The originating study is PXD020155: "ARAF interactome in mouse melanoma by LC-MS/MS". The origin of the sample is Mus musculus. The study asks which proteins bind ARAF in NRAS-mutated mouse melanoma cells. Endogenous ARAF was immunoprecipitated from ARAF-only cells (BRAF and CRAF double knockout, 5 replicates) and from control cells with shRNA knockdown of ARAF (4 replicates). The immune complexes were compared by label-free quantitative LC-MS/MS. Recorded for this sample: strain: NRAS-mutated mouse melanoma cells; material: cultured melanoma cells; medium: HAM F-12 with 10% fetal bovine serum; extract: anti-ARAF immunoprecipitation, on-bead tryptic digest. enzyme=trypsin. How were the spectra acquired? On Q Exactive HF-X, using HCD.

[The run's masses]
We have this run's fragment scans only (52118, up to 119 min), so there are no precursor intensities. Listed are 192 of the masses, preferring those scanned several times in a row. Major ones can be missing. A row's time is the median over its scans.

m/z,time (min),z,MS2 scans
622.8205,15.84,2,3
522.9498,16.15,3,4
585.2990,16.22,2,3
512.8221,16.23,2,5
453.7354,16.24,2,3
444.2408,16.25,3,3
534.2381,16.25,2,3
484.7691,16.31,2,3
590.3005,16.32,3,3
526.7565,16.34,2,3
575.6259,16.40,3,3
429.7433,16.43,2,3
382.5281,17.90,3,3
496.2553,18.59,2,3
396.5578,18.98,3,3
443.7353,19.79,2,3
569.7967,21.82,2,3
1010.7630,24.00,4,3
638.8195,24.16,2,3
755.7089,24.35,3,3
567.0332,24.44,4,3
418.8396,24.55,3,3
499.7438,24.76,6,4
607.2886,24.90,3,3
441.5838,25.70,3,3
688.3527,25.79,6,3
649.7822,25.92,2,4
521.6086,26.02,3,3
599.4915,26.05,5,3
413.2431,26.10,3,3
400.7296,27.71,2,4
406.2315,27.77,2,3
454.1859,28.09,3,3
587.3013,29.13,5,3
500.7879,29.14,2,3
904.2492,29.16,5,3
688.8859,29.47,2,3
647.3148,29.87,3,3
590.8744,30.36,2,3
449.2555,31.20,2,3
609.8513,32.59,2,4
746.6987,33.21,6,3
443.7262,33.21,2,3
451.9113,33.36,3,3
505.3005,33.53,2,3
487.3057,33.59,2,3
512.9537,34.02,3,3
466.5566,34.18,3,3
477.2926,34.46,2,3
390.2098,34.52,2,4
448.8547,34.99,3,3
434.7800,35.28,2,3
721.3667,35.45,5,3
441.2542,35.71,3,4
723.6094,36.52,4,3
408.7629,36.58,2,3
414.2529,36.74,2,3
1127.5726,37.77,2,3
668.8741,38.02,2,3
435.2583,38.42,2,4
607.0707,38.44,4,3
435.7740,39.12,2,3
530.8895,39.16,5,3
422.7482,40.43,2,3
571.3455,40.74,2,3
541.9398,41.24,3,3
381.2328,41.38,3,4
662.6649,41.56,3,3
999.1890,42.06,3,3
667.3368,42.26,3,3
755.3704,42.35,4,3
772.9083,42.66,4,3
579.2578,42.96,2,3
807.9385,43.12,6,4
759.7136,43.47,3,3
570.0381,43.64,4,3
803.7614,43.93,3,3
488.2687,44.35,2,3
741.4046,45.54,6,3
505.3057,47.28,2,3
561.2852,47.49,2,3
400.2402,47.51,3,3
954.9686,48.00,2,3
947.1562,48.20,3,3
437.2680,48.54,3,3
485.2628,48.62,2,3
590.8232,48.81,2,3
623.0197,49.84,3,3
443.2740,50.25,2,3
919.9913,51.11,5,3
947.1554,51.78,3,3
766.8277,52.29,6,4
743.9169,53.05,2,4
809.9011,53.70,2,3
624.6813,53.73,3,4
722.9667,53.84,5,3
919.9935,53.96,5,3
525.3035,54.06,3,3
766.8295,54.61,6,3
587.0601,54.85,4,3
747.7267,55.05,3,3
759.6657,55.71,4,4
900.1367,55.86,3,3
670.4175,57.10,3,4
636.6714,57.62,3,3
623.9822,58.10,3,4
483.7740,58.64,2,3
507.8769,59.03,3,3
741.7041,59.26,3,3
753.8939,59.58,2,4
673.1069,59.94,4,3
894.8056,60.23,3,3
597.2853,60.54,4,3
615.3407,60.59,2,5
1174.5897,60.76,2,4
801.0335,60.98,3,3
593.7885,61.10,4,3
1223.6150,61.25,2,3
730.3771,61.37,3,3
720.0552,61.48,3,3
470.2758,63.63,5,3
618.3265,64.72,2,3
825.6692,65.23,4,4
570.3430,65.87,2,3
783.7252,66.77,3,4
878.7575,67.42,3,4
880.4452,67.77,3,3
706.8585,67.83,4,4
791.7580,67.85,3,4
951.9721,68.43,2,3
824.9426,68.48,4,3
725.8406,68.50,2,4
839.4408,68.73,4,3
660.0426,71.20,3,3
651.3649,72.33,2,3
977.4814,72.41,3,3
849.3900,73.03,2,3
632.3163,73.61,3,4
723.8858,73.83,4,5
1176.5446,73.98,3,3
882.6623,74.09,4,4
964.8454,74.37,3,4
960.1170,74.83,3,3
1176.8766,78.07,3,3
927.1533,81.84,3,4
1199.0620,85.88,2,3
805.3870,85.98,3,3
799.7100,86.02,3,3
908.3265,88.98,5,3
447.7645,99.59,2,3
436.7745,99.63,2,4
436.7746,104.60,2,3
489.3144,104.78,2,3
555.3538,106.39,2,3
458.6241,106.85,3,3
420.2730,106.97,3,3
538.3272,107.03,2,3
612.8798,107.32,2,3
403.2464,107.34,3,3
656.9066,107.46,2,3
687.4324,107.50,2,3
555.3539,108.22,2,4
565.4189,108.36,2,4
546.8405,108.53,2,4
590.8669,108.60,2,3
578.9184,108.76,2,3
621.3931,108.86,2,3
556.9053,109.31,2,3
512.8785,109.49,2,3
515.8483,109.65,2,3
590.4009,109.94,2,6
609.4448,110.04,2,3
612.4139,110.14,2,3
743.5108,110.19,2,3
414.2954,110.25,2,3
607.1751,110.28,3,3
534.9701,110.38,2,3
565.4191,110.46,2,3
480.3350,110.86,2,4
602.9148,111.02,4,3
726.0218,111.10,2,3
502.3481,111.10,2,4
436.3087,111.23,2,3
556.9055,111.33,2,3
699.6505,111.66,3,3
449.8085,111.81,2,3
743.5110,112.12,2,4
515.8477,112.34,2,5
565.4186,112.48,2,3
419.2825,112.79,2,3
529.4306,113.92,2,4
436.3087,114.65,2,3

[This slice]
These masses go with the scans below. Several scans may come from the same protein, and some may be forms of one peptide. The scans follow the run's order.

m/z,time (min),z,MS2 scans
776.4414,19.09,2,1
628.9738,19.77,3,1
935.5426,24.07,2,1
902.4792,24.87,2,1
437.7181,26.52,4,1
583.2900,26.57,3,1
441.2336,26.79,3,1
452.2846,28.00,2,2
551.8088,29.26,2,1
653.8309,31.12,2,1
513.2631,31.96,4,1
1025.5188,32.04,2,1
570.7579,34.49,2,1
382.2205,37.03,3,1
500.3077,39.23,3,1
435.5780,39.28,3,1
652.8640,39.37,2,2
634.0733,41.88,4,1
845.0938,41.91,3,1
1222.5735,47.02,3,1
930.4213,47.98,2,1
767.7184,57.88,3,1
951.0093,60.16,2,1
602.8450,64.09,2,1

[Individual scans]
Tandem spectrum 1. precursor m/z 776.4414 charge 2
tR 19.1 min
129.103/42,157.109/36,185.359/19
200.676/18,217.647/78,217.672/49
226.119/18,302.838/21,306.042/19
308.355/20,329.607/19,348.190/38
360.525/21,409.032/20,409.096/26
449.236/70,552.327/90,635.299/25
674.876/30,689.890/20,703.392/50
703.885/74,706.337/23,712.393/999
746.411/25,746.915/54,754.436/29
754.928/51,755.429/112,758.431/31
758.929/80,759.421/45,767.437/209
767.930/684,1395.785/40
Proposed peptide: RHRVVVVAGETGSGK
Confidence: 99%
Fragment assignments:
mz,ion
767.93,p-NH3(2+)
767.44,p-H2O(2+)
552.33,b10(2+)
449.24,y5
703.39,b14(2+)
129.10,y1-H2O
1395.79,y14
348.19,y4
674.88,b13(2+)
635.30,y7
706.34,y8

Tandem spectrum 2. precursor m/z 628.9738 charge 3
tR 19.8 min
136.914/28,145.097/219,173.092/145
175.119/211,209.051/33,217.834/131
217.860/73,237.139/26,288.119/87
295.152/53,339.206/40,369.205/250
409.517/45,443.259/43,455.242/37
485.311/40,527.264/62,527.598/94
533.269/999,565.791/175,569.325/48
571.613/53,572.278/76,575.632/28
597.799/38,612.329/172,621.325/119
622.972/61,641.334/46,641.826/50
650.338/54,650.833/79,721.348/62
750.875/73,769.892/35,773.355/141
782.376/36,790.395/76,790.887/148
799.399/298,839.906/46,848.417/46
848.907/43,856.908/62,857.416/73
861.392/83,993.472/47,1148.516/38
Proposed peptide: TADPSNPGRHDSVGRYR
Confidence: 90%
Fragment assignments:
mz,ion
533.27,y14(3+)
799.40,y14(2+)
369.21,y6(2+)
145.10,a2
175.12,y1
790.89,y14-NH3(2+)
173.09,b2
288.12,b3
790.40,y14-H2O(2+)
750.88,y13(2+)
857.42,y15(2+)+i
856.91,y15(2+)
622.97,p-H2O(3+)
650.34,y11(2+)
571.61,y15(3+)
641.83,y11-NH3(2+)
641.33,y11-H2O(2+)
1148.52,b11

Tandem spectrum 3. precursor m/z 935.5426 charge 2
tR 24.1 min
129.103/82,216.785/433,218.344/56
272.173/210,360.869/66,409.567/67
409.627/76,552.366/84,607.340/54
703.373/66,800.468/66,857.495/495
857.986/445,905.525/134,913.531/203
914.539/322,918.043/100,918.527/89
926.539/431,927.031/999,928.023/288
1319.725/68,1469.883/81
Proposed peptide: KPVARPAPAVPTGAREPR
Confidence: 60%
Not ruled out: another sequence or form (prob. 40%)
Fragment assignments:
mz,ion
927.03,p-NH3(2+)
926.54,p-H2O(2+)
272.17,y2
552.37,b5
1469.88,b15
800.47,b8-NH3

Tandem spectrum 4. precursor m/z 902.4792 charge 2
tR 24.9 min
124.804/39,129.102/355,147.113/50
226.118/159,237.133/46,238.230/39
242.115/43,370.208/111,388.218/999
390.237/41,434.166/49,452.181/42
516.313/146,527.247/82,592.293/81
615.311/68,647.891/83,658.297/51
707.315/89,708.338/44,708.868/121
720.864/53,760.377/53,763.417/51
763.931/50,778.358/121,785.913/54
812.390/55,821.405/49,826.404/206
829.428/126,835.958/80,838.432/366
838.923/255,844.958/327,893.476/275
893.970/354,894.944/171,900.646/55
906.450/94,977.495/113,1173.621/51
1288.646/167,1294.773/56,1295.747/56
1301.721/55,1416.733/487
Proposed peptide: DYGSSPLHRFKKPGSK
Confidence: 90%
Fragment assignments:
mz,ion
388.22,y4
1416.73,b12
129.10,y1-H2O
893.97,p-NH3(2+)
844.96,y15(2+)
893.48,p-H2O(2+)
1288.65,b11
516.31,y5
829.43,b15(2+)
708.87,b12(2+)
370.21,y4-H2O
647.89,y11(2+)
835.96,y15-H2O(2+)
1294.77,y11
785.91,b14(2+)
147.11,y1
242.12,int. PGS

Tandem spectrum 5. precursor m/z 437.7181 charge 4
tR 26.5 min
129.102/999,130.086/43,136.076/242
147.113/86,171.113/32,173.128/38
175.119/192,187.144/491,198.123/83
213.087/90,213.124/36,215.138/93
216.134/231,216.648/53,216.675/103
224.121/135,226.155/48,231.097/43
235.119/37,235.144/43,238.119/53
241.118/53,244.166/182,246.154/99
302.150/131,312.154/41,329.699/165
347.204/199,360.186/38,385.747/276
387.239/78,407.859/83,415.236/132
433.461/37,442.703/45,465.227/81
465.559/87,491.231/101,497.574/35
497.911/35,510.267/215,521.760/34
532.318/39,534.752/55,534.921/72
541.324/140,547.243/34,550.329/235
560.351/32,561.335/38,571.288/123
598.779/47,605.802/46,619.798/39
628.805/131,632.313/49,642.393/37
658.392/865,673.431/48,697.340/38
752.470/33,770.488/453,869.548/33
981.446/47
Proposed peptide: KEPHDVRNFDYTAR
Confidence: 99%
Fragment assignments:
mz,ion
136.08,imm. Y
510.27,y4
347.20,y3
175.12,y1
628.81,y10(2+)
571.29,y9(2+)
246.15,y2
465.56,y11(3+)+i
465.23,y11(3+)
241.12,b2-NH3
238.12,b4-NH3(2+)
619.80,b10(2+)
697.34,y11(2+)
433.46,p-NH3(4+)
497.91,y12(3+)+i
497.57,y12(3+)
521.76,y8(2+)

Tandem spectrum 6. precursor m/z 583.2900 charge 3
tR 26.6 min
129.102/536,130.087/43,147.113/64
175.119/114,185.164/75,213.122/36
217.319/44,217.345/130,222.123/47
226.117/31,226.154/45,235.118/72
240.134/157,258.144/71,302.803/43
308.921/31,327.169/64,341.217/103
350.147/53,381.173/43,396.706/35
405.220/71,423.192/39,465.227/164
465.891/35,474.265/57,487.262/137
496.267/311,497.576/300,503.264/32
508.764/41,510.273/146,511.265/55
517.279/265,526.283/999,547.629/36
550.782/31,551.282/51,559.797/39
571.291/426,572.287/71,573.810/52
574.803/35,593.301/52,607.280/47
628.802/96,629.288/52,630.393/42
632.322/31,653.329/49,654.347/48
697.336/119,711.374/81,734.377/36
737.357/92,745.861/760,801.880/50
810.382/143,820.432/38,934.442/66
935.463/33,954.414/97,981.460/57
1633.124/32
Same neutral mass as scan 5, at another charge and at about the same time. Recurring here: that scan's y1, y4, y9(2+), y10(2+), y11(2+), y11(3+) and y12(3+).
Proposed peptide: KEPHDVRNFDYTAR
Confidence: 99%
Fragment assignments:
mz,ion
745.86,y12(2+)
571.29,y9(2+)
497.58,y12(3+)
465.23,y11(3+)
240.13,b2-H2O
510.27,y4
810.38,y13(2+)
697.34,y11(2+)
175.12,y1
628.80,y10(2+)
737.36,y12-NH3(2+)
258.14,b2
350.15,int. PHD
801.88,y13-NH3(2+)
607.28,b5

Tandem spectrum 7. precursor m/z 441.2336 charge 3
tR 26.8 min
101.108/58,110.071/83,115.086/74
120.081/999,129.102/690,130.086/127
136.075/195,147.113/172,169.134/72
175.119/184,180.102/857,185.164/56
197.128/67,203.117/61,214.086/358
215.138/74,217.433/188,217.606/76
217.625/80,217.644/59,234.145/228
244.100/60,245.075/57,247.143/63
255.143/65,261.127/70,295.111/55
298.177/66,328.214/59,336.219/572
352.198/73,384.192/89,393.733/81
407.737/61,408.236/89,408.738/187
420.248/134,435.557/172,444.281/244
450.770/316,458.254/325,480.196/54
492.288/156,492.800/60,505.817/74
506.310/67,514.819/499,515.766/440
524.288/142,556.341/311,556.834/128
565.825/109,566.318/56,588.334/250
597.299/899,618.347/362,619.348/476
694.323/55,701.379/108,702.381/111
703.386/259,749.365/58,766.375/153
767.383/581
Proposed peptide: KYDEDLGRVAR
Confidence: 99%
Fragment assignments:
mz,ion
597.30,y10(2+)
336.22,y6(2+)
515.77,y9(2+)
458.25,y8(2+)
136.08,imm. Y
175.12,y1
435.56,p-NH3(3+)
393.73,y7(2+)
101.11,a1

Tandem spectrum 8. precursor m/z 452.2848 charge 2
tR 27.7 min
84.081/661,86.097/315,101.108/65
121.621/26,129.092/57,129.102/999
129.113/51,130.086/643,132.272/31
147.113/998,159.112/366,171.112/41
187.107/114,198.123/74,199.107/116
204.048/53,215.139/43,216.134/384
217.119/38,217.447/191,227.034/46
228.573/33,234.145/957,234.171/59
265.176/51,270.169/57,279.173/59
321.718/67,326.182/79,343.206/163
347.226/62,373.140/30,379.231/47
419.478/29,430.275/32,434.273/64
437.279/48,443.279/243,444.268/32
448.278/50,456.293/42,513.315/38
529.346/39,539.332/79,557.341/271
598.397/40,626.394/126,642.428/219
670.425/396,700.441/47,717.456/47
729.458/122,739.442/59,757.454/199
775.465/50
Proposed peptide: SVRITLSK
Confidence: 99%
Fragment assignments:
mz,ion
129.10,y1-H2O
147.11,y1
234.15,y2
84.08,imm. K-NH3
130.09,y1-NH3
670.43,b6
216.13,y2-H2O
159.11,a2
86.10,imm. L/I
557.34,b5
443.28,p-H2O(2+)
642.43,a6
757.45,b7
343.21,b3
729.46,a7
187.11,b2
326.18,b3-NH3
539.33,b5-H2O
101.11,imm. K
347.23,y3
279.17,b5(2+)
739.44,b7-H2O
270.17,b5-H2O(2+)
129.11,imm. R
448.28,y4
700.44,y6-NH3
379.23,b7(2+)
717.46,y6
215.14,int. IT
456.29,b4
529.35,a5
217.12,y2-NH3

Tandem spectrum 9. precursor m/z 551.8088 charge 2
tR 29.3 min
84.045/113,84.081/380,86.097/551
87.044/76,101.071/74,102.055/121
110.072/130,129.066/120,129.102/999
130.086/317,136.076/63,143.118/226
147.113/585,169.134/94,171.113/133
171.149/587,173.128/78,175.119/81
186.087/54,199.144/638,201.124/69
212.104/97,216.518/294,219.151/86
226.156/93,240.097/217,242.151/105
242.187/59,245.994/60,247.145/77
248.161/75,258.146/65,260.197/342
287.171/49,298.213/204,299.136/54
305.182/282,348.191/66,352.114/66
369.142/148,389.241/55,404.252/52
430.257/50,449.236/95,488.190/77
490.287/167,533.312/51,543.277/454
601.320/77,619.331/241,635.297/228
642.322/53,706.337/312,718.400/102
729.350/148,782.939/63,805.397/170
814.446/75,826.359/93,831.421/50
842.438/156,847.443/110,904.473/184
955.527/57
Relative to scan 1, the neutral mass is about 449.27 Da lighter. Shared peaks include that scan's y4, y5, y7 and y8.
Proposed peptide: VVVVAGETGSGK
Confidence: 99%
Fragment assignments:
mz,ion
129.10,y1-H2O
199.14,b2
171.15,a2
147.11,y1
84.08,imm. K-NH3
130.09,y1-NH3
706.34,y8
635.30,y7
298.21,b3
904.47,y10
805.40,y9
102.06,imm. E
84.05,imm. E-H2O
449.24,y5
348.19,y4

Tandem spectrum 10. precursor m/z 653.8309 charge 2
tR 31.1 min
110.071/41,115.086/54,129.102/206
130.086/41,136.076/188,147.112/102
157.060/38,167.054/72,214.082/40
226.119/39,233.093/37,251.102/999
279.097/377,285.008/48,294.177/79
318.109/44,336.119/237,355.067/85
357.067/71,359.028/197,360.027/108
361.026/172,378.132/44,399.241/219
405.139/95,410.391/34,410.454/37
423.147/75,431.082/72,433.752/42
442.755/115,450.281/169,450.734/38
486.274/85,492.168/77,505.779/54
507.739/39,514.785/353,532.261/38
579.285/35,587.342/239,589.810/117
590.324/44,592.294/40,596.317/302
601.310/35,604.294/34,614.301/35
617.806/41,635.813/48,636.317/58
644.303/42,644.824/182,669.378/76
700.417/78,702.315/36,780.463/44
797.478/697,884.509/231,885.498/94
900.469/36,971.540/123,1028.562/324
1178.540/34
Against scan 4, this peptide measures about 497.30 Da lighter. The peaks in common include that scan's y1. Moved by the same mass, divided by the ion's charge: that scan's y11 to 797.48 (y6 here), y11(2+) to 399.24 (y6(2+) here), y15(2+) to 596.32 (y10(2+) here).
Proposed peptide: DYGSSPLHRFK
Confidence: 99%
Fragment assignments:
mz,ion
251.10,a2
797.48,y6
279.10,b2
514.79,y9(2+)
1028.56,y9
596.32,y10(2+)
587.34,y4
336.12,b3
884.51,y7
399.24,y6(2+)
129.10,y1-H2O
136.08,imm. Y
644.82,p-H2O(2+)
450.28,y3
971.54,y8
442.76,y7(2+)
147.11,y1
405.14,b4-H2O
486.27,y8(2+)
294.18,y2
700.42,y5
492.17,b5-H2O
423.15,b4
505.78,y9-H2O(2+)
318.11,b3-H2O
433.75,y7-H2O(2+)
130.09,y1-NH3
110.07,imm. H
702.32,b7-H2O

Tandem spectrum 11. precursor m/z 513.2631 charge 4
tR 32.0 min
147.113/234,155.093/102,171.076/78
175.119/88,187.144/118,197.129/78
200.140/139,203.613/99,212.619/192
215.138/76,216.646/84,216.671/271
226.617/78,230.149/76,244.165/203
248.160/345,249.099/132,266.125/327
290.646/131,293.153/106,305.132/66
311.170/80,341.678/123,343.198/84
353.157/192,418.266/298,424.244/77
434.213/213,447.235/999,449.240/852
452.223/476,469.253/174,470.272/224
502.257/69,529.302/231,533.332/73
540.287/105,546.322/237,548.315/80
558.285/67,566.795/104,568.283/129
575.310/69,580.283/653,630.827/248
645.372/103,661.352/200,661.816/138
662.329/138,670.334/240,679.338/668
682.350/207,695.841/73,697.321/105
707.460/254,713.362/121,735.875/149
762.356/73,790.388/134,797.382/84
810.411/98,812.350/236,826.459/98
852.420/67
Proposed peptide: HQSVQLPREGQEDQGLTK
Confidence: 99%
Fragment assignments:
mz,ion
679.34,y12(2+)
580.28,b5
452.22,b4
248.16,y2
266.13,b2
418.27,y4
630.83,b11(2+)
670.33,y12-H2O(2+)
546.32,y5
147.11,y1
529.30,y5-NH3
434.21,b4-H2O
661.35,y6
353.16,b3
735.88,y13(2+)
790.39,y7
249.10,b2-NH3
290.65,b5(2+)
568.28,int. PREGQ
187.14,int. LT-CO
697.32,int. PREGQE
566.80,b10(2+)
226.62,b4(2+)
197.13,int. LT-H2O
230.15,y2-H2O
215.14,int. LT
558.29,b10-NH3(2+)

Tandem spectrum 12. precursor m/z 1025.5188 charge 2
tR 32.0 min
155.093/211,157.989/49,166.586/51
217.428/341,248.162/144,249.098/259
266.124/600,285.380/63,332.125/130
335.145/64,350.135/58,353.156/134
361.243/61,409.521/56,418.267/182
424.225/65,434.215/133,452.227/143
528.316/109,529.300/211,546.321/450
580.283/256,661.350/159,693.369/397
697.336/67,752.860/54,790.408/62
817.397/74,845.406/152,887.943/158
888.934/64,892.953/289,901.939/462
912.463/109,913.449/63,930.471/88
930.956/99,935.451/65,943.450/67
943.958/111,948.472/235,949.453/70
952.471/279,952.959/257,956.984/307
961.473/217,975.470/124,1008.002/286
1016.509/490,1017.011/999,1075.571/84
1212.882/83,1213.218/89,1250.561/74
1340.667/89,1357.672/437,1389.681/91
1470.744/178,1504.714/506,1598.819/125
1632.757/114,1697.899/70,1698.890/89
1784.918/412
The same neutral mass as scan 11, at another charge and at about the same time. Recurring here: scan 11's b2, b3, b4, b5, y2, y4, y5 and y6.
Proposed peptide: HQSVQLPREGQEDQGLTK
Confidence: 99%
Fragment assignments:
mz,ion
1017.01,p-NH3(2+)
266.12,b2
1504.71,b13
1016.51,p-H2O(2+)
901.94,b16(2+)
546.32,y5
1357.67,y12
1784.92,y16
693.37,b6
956.98,y17(2+)
892.95,y16(2+)
952.47,b17(2+)
249.10,b2-NH3
580.28,b5
948.47,y17-NH3(2+)
529.30,y5-NH3
418.27,y4
1470.74,y13
661.35,y6
845.41,b15(2+)
248.16,y2
452.23,b4
353.16,b3
434.22,b4-H2O
1598.82,y14
975.47,y9
1632.76,b14
943.96,b17-NH3(2+)
528.32,y5-H2O
1389.68,b12
1340.67,y12-NH3
1698.89,y15+i
1075.57,b9
1697.90,y15
943.45,b17-H2O(2+)
335.15,b3-H2O
790.41,b7
361.24,y3
752.86,b13(2+)

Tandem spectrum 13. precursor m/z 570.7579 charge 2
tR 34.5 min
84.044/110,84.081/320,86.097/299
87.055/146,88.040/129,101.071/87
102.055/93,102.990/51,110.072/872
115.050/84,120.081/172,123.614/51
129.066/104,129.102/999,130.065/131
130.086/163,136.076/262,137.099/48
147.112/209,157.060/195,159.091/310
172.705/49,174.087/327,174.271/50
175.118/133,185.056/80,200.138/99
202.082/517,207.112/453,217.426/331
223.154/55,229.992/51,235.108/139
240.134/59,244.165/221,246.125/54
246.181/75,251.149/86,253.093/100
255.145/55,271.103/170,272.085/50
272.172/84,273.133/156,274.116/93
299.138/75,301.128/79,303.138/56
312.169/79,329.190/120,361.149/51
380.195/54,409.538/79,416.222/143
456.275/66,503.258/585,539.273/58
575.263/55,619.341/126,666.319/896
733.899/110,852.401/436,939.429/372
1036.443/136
Proposed peptide: NSSWYSSGPR
Confidence: 99%
Fragment assignments:
mz,ion
666.32,y6
503.26,y5
202.08,b2
852.40,y7
939.43,y8
174.09,a2
159.09,imm. W
136.08,imm. Y
271.10,b3-H2O
87.06,a1
416.22,y4
175.12,y1
329.19,y3
274.12,int. SW
272.17,y2
185.06,b2-NH3
312.17,y3-NH3
255.15,y2-NH3
246.13,int. SW-CO
361.15,int. SSW
272.09,b3-NH3

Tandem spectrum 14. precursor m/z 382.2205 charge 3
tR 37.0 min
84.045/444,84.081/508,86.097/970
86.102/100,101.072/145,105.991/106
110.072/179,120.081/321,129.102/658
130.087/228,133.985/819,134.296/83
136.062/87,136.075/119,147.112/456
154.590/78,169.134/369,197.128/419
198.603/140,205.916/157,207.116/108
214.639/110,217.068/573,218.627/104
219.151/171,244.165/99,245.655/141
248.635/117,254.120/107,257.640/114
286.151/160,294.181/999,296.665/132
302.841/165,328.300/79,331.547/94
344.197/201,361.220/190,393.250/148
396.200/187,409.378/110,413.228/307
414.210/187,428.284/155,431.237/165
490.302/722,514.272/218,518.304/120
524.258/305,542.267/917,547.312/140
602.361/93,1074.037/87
Proposed peptide: ERQQLPVFK
Confidence: 99%
Fragment assignments:
mz,ion
294.18,y2
86.10,imm. L/I
542.27,b4
490.30,y4
129.10,y1-H2O
84.08,imm. K-NH3
147.11,y1
84.05,imm. E-H2O
197.13,y3(2+)
120.08,imm. F
413.23,int. RQQ
524.26,b4-H2O
130.09,y1-NH3
514.27,a4
344.20,int. PVF
396.20,b3-H2O
414.21,b3
286.15,b2
393.25,y3
101.07,imm. Q
245.66,y4(2+)
198.60,b3-H2O(2+)

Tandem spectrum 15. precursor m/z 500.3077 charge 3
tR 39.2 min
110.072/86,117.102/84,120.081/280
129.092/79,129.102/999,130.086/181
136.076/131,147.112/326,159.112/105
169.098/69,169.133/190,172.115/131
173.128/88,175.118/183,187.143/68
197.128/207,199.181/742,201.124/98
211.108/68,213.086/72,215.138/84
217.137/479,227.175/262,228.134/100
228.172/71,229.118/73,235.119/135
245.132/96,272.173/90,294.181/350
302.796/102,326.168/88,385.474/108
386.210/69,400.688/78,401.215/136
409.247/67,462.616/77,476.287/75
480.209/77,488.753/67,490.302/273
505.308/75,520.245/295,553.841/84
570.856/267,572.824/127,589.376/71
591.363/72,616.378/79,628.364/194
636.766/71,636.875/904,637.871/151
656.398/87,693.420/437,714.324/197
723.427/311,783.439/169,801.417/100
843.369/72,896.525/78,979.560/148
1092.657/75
Against scan 14, the neutral mass is about 354.26 Da heavier. Shared peaks include that scan's y1, y2, y3(2+) and y4. Shifted by that mass: scan 14's b4 to 896.53 (b7 here).
Proposed peptide: LLKERQQLPVFK
Confidence: 99%
Fragment assignments:
mz,ion
129.10,y1-H2O
636.88,y10(2+)
199.18,a2
693.42,y11(2+)
294.18,y2
147.11,y1
120.08,imm. F
490.30,y4
227.18,b2
197.13,y3(2+)
628.36,y10-NH3(2+)
169.13,b3-H2O(2+)
130.09,y1-NH3
572.82,y9(2+)
553.84,b9(2+)
896.53,b7
462.62,y11(3+)
505.31,b8(2+)

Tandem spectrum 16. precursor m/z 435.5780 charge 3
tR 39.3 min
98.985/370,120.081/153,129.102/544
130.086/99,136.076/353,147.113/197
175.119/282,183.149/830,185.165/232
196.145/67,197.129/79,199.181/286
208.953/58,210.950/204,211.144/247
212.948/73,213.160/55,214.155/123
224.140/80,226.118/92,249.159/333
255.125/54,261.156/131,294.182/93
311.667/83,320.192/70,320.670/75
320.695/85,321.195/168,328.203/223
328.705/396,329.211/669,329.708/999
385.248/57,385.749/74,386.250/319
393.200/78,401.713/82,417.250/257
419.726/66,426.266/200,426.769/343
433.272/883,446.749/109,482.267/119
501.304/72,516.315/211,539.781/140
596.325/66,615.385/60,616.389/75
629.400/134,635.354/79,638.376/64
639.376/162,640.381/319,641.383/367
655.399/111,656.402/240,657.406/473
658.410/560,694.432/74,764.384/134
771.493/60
Proposed peptide: LLDAKEQAAAFK
Confidence: 90%
Fragment assignments:
mz,ion
129.10,y1-H2O
199.18,a2
147.11,y1
120.08,imm. F
539.78,y10(2+)
482.27,y9(2+)
446.75,y8(2+)
130.09,y1-NH3
294.18,y2
635.35,y6
596.33,y11(2+)

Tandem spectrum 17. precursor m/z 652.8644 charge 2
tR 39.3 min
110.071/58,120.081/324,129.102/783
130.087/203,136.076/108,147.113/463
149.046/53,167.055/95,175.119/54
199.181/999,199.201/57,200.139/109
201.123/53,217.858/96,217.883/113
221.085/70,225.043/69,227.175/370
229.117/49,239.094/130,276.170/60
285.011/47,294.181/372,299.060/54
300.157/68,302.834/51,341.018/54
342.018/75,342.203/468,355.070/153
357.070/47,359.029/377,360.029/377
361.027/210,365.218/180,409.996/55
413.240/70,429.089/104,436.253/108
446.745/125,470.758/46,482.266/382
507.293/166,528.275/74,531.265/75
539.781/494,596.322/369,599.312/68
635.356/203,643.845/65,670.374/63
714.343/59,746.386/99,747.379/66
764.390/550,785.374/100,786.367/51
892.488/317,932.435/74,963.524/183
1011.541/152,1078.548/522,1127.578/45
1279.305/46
The same neutral mass as scan 16, in a different charge state and at about the same time. Recurring here: that scan's y1, y2, y6, y8(2+), y9(2+), y10(2+) and y11(2+).
Proposed peptide: LLDAKEQAAAFK
Confidence: 99%
Fragment assignments:
mz,ion
199.18,a2
129.10,y1-H2O
764.39,y7
1078.55,y10
539.78,y10(2+)
342.20,b3
147.11,y1
482.27,y9(2+)
294.18,y2
227.18,b2
596.32,y11(2+)
120.08,imm. F
892.49,y8
130.09,y1-NH3
635.36,y6
963.52,y9
365.22,y3
507.29,y5
1011.54,b10
446.75,y8(2+)
200.14,int. AK
436.25,y4
746.39,y7-H2O
531.27,y10-NH3(2+)
413.24,b4
300.16,int. LDA
670.37,b6
276.17,y2-H2O
201.12,int. LD-CO
229.12,int. LD
470.76,b9(2+)

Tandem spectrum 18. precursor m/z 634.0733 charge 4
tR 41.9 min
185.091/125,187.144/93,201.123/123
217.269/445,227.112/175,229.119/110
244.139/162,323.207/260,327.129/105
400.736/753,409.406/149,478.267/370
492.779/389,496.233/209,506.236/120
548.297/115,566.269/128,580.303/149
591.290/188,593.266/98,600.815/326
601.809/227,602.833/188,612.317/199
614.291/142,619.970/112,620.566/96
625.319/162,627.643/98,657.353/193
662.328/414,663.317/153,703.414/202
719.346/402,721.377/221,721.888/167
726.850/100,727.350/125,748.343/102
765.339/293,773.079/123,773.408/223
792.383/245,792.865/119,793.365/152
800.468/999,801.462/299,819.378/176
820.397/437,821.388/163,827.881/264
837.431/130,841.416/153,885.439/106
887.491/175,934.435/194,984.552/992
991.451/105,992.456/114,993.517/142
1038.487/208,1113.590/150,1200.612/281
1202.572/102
Proposed peptide: SRPYSAGTNGTGAISEPSPPKPSFK
Confidence: 99%
Fragment assignments:
mz,ion
800.47,y7
984.55,y9
400.74,y7(2+)
820.40,b8
662.33,b6
719.35,b7
492.78,y9(2+)
478.27,y4
600.82,y11(2+)
1200.61,y11
323.21,int. PPK
721.38,y14(2+)
496.23,b10(2+)
703.41,y6
612.32,y24(4+)
934.44,b9
657.35,y12(2+)
591.29,b5
227.11,b2-NH3
887.49,y8
244.14,b2
1113.59,y10
566.27,b12-H2O(2+)
185.09,int. PS
201.12,int. IS
548.30,y10-H2O(2+)
992.46,b10+i
991.45,b10
1202.57,b13-H2O

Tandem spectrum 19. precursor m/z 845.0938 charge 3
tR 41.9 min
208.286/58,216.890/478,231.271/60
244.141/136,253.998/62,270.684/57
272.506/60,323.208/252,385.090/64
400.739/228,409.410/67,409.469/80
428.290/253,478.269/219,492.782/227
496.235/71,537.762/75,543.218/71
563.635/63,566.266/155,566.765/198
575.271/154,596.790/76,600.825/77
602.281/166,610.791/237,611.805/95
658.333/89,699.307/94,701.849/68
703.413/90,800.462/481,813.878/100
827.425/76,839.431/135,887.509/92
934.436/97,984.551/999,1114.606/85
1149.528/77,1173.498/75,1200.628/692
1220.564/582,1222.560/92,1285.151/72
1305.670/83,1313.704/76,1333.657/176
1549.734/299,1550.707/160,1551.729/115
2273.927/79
Same neutral mass as scan 18, in a different charge state and at about the same time. Shared peaks include scan 18's y6, y7, y7(2+), y8, y9, y9(2+), y11 and y11(2+).
Proposed peptide: SRPYSAGTNGTGAISEPSPPKPSFK
Confidence: 90%
Fragment assignments:
mz,ion
984.55,y9
1200.63,y11
1220.56,b13
800.46,y7
1549.73,b16
323.21,int. PPK
610.79,b13(2+)
400.74,y7(2+)
492.78,y9(2+)
478.27,y4
566.77,b12-NH3(2+)
1333.66,b14
602.28,b13-NH3(2+)
566.27,b12-H2O(2+)
575.27,b12(2+)
244.14,b2
839.43,p-NH3(3+)
934.44,b9
887.51,y8
703.41,y6
658.33,b14-H2O(2+)
1149.53,b12
600.83,y11(2+)
1313.70,y12
537.76,b11-H2O(2+)
496.24,b10(2+)
701.85,b15-H2O(2+)

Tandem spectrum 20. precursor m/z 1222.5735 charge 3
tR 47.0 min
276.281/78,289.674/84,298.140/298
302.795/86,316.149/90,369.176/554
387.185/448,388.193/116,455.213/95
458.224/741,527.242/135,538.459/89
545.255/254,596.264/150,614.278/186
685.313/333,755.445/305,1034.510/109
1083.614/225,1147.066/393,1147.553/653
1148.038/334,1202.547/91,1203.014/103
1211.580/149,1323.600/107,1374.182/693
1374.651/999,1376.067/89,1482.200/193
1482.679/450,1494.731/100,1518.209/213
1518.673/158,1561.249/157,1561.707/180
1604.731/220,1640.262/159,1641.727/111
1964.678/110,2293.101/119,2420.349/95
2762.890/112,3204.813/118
Proposed peptide: [Acetyl]-ATTAASSASEPEVEPQAGPEAEGEEDEAKPAGVQRK
Confidence: 90%
Fragment assignments:
mz,ion
458.22,b5
1374.18,y26(2+)
369.18,b4-H2O
387.19,b4
1147.07,y22(2+)
685.31,b8-H2O
755.45,y7
298.14,b3-H2O
545.26,b6
1083.61,y10
1604.73,y31(2+)
1482.20,y28(2+)
614.28,b7-H2O
1640.26,y32(2+)
1561.25,y30(2+)
1211.58,y23(2+)
527.24,b6-H2O
2293.10,y22
1034.51,y20(2+)
455.21,int. EPEV
316.15,b3

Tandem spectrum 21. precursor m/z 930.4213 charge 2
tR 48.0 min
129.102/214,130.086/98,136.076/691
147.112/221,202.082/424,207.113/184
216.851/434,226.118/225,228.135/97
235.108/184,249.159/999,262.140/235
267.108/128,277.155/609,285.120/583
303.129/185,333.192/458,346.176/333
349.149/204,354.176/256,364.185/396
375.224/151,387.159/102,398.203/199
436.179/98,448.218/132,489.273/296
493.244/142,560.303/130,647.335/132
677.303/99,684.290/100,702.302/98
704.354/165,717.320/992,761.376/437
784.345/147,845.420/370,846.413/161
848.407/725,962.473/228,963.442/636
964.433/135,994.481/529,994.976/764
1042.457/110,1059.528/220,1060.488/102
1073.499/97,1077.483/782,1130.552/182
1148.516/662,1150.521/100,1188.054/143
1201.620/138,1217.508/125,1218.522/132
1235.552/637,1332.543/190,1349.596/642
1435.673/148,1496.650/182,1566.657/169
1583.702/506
Proposed peptide: IYSFNSANDSGGSANLDK
Confidence: 99%
Fragment assignments:
mz,ion
249.16,a2
1077.48,y11
848.41,y9
136.08,imm. Y
1148.52,y12
1349.60,y14
1235.55,y13
963.44,y10
277.16,b2
1583.70,y16
761.38,y8
202.08,int. NS
364.19,b3
346.18,b3-H2O
489.27,y4
262.14,y2
147.11,y1
129.10,y1-H2O
349.15,int. SFN
1332.54,y14-NH3
235.11,int. SF
207.11,int. SF-CO
1496.65,y15
1566.66,y16-NH3
704.35,y7
375.22,y3
493.24,b4-H2O
647.34,y6
1218.52,y13-NH3
560.30,y5
387.16,int. NSAN
130.09,y1-NH3
436.18,int. SFNS
228.14,int. NL

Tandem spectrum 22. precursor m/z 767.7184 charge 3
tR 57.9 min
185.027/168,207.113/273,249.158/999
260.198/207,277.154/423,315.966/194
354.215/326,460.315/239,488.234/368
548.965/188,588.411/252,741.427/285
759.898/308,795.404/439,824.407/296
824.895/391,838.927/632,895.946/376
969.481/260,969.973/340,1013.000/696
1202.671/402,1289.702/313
Relative to scan 21, this peptide measures about 441.31 Da heavier. Recurring here: that scan's b2. Moved by the same mass: scan 21's y1 to 588.41 (y5 here), y8 to 1202.67 (y12 here), y9 to 1289.70 (y13 here).
Proposed peptide: IYSFNSANDSGGSANLDKSILK
Confidence: 99%
Fragment assignments:
mz,ion
249.16,a2
1013.00,y20(2+)
838.93,y17(2+)
795.40,y16(2+)
277.15,b2
1202.67,y12
895.95,y18(2+)
1289.70,y13
759.90,y15(2+)
969.48,y19(2+)
588.41,y5
460.32,y4
260.20,y2

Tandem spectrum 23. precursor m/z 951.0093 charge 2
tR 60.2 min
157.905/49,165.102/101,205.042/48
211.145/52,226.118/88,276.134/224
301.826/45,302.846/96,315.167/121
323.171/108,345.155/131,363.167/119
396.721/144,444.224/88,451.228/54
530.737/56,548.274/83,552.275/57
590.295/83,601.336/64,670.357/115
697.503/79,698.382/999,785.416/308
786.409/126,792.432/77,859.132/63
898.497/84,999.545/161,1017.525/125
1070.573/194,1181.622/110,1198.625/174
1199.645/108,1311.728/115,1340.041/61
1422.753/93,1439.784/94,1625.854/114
Proposed peptide: FQSVQIQATLSPPQQTK
Confidence: 99%
Fragment assignments:
mz,ion
698.38,y6
785.42,y7
276.13,b2
1070.57,y10
999.55,y9
345.16,b3-H2O
315.17,int. QSV
363.17,b3
1311.73,y12
1181.62,y11-NH3
323.17,int. PPQ
1439.78,y13
1422.75,y13-NH3
226.12,int. PQ
444.22,b4-H2O
898.50,y8
590.30,b5
601.34,y5
552.28,int. PPQQT
451.23,int. PPQQ

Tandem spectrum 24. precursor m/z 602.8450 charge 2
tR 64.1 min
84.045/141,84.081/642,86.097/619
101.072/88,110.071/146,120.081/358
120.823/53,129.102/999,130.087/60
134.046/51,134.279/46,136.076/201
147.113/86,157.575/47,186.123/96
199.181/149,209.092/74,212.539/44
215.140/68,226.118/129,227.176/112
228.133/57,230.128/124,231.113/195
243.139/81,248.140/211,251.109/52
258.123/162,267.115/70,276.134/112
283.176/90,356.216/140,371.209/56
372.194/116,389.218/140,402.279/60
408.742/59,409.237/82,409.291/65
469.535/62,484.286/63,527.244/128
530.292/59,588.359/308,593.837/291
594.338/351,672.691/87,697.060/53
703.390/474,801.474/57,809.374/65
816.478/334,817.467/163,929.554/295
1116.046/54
Proposed peptide: QFLIDWVRK
Confidence: 99%
Fragment assignments:
mz,ion
129.10,y1-H2O
84.08,imm. K-NH3
86.10,imm. L/I
703.39,y5
120.08,imm. F
594.34,p-NH3(2+)
816.48,y6
588.36,y4
929.55,y7
593.84,p-H2O(2+)
248.14,a2
258.12,b2-H2O
199.18,int. LI-CO
84.05,imm. Q-NH3
389.22,b3
372.19,b3-NH3
276.13,b2
227.18,int. LI
101.07,a1
147.11,y1
484.29,b4-H2O
130.09,y1-NH3
402.28,y3
408.74,y6(2+)
371.21,b3-H2O

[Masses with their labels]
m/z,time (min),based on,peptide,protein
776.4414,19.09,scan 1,RHRVVVVAGETGSGK,Dhx29
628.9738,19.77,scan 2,TADPSNPGRHDSVGRYR,Spats2
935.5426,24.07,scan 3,KPVARPAPAVPTGAREPR (uncertain),"Dhx29, if the peptide is right"
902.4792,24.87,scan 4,DYGSSPLHRFKKPGSK,Ptbp1
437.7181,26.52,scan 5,KEPHDVRNFDYTAR,Dhx29
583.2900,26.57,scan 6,KEPHDVRNFDYTAR,Dhx29
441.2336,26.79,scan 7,KYDEDLGRVAR,Spats2
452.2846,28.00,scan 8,SVRITLSK,Ptbp1
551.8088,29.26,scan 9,VVVVAGETGSGK,Dhx29
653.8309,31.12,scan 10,DYGSSPLHRFK,Ptbp1
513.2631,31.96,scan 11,HQSVQLPREGQEDQGLTK,Ptbp1
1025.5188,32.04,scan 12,HQSVQLPREGQEDQGLTK,Ptbp1
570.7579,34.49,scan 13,NSSWYSSGPR,Spats2
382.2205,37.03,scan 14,ERQQLPVFK,Dhx29
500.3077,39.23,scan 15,LLKERQQLPVFK,Dhx29
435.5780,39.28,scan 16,LLDAKEQAAAFK,Dhx29
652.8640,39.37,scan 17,LLDAKEQAAAFK,Dhx29
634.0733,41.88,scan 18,SRPYSAGTNGTGAISEPSPPKPSFK,Spats2
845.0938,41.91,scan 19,SRPYSAGTNGTGAISEPSPPKPSFK,Spats2
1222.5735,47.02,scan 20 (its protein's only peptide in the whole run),[Acetyl]-ATTAASSASEPEVEPQAGPEAEGEEDEAKPAGVQRK,Sart3 (rests on one peptide)
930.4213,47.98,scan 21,IYSFNSANDSGGSANLDK,Dhx29
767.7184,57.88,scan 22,IYSFNSANDSGGSANLDKSILK,Dhx29
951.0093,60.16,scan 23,FQSVQIQATLSPPQQTK,Dhx29
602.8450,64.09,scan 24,QFLIDWVRK,Dhx29

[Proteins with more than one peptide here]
- Scans 1, 5, 6, 9, 14, 15, 16, 17, 21, 22, 23 and 24: 10 peptides of ATP-dependent RNA helicase DHX29 (Dhx29, Q6PGC1). These scans cover residues 64-85, 188-204, 269-280, 357-370, 379-387, 564-575 and 586-600 of its 1365 residues. Scan 3 may belong here too.
- Scans 2, 7, 13, 18 and 19: 4 peptides of Spermatogenesis-associated serine-rich protein 2 (Spats2, Q8K1N4). These scans cover residues 343-353, 461-487 and 503-527 of its 545 residues.
- Scans 4, 8, 10, 11 and 12: 4 peptides of Polypyrimidine tract-binding protein 1 (Ptbp1, P17225). These scans cover residues 427-468 of its 555 residues.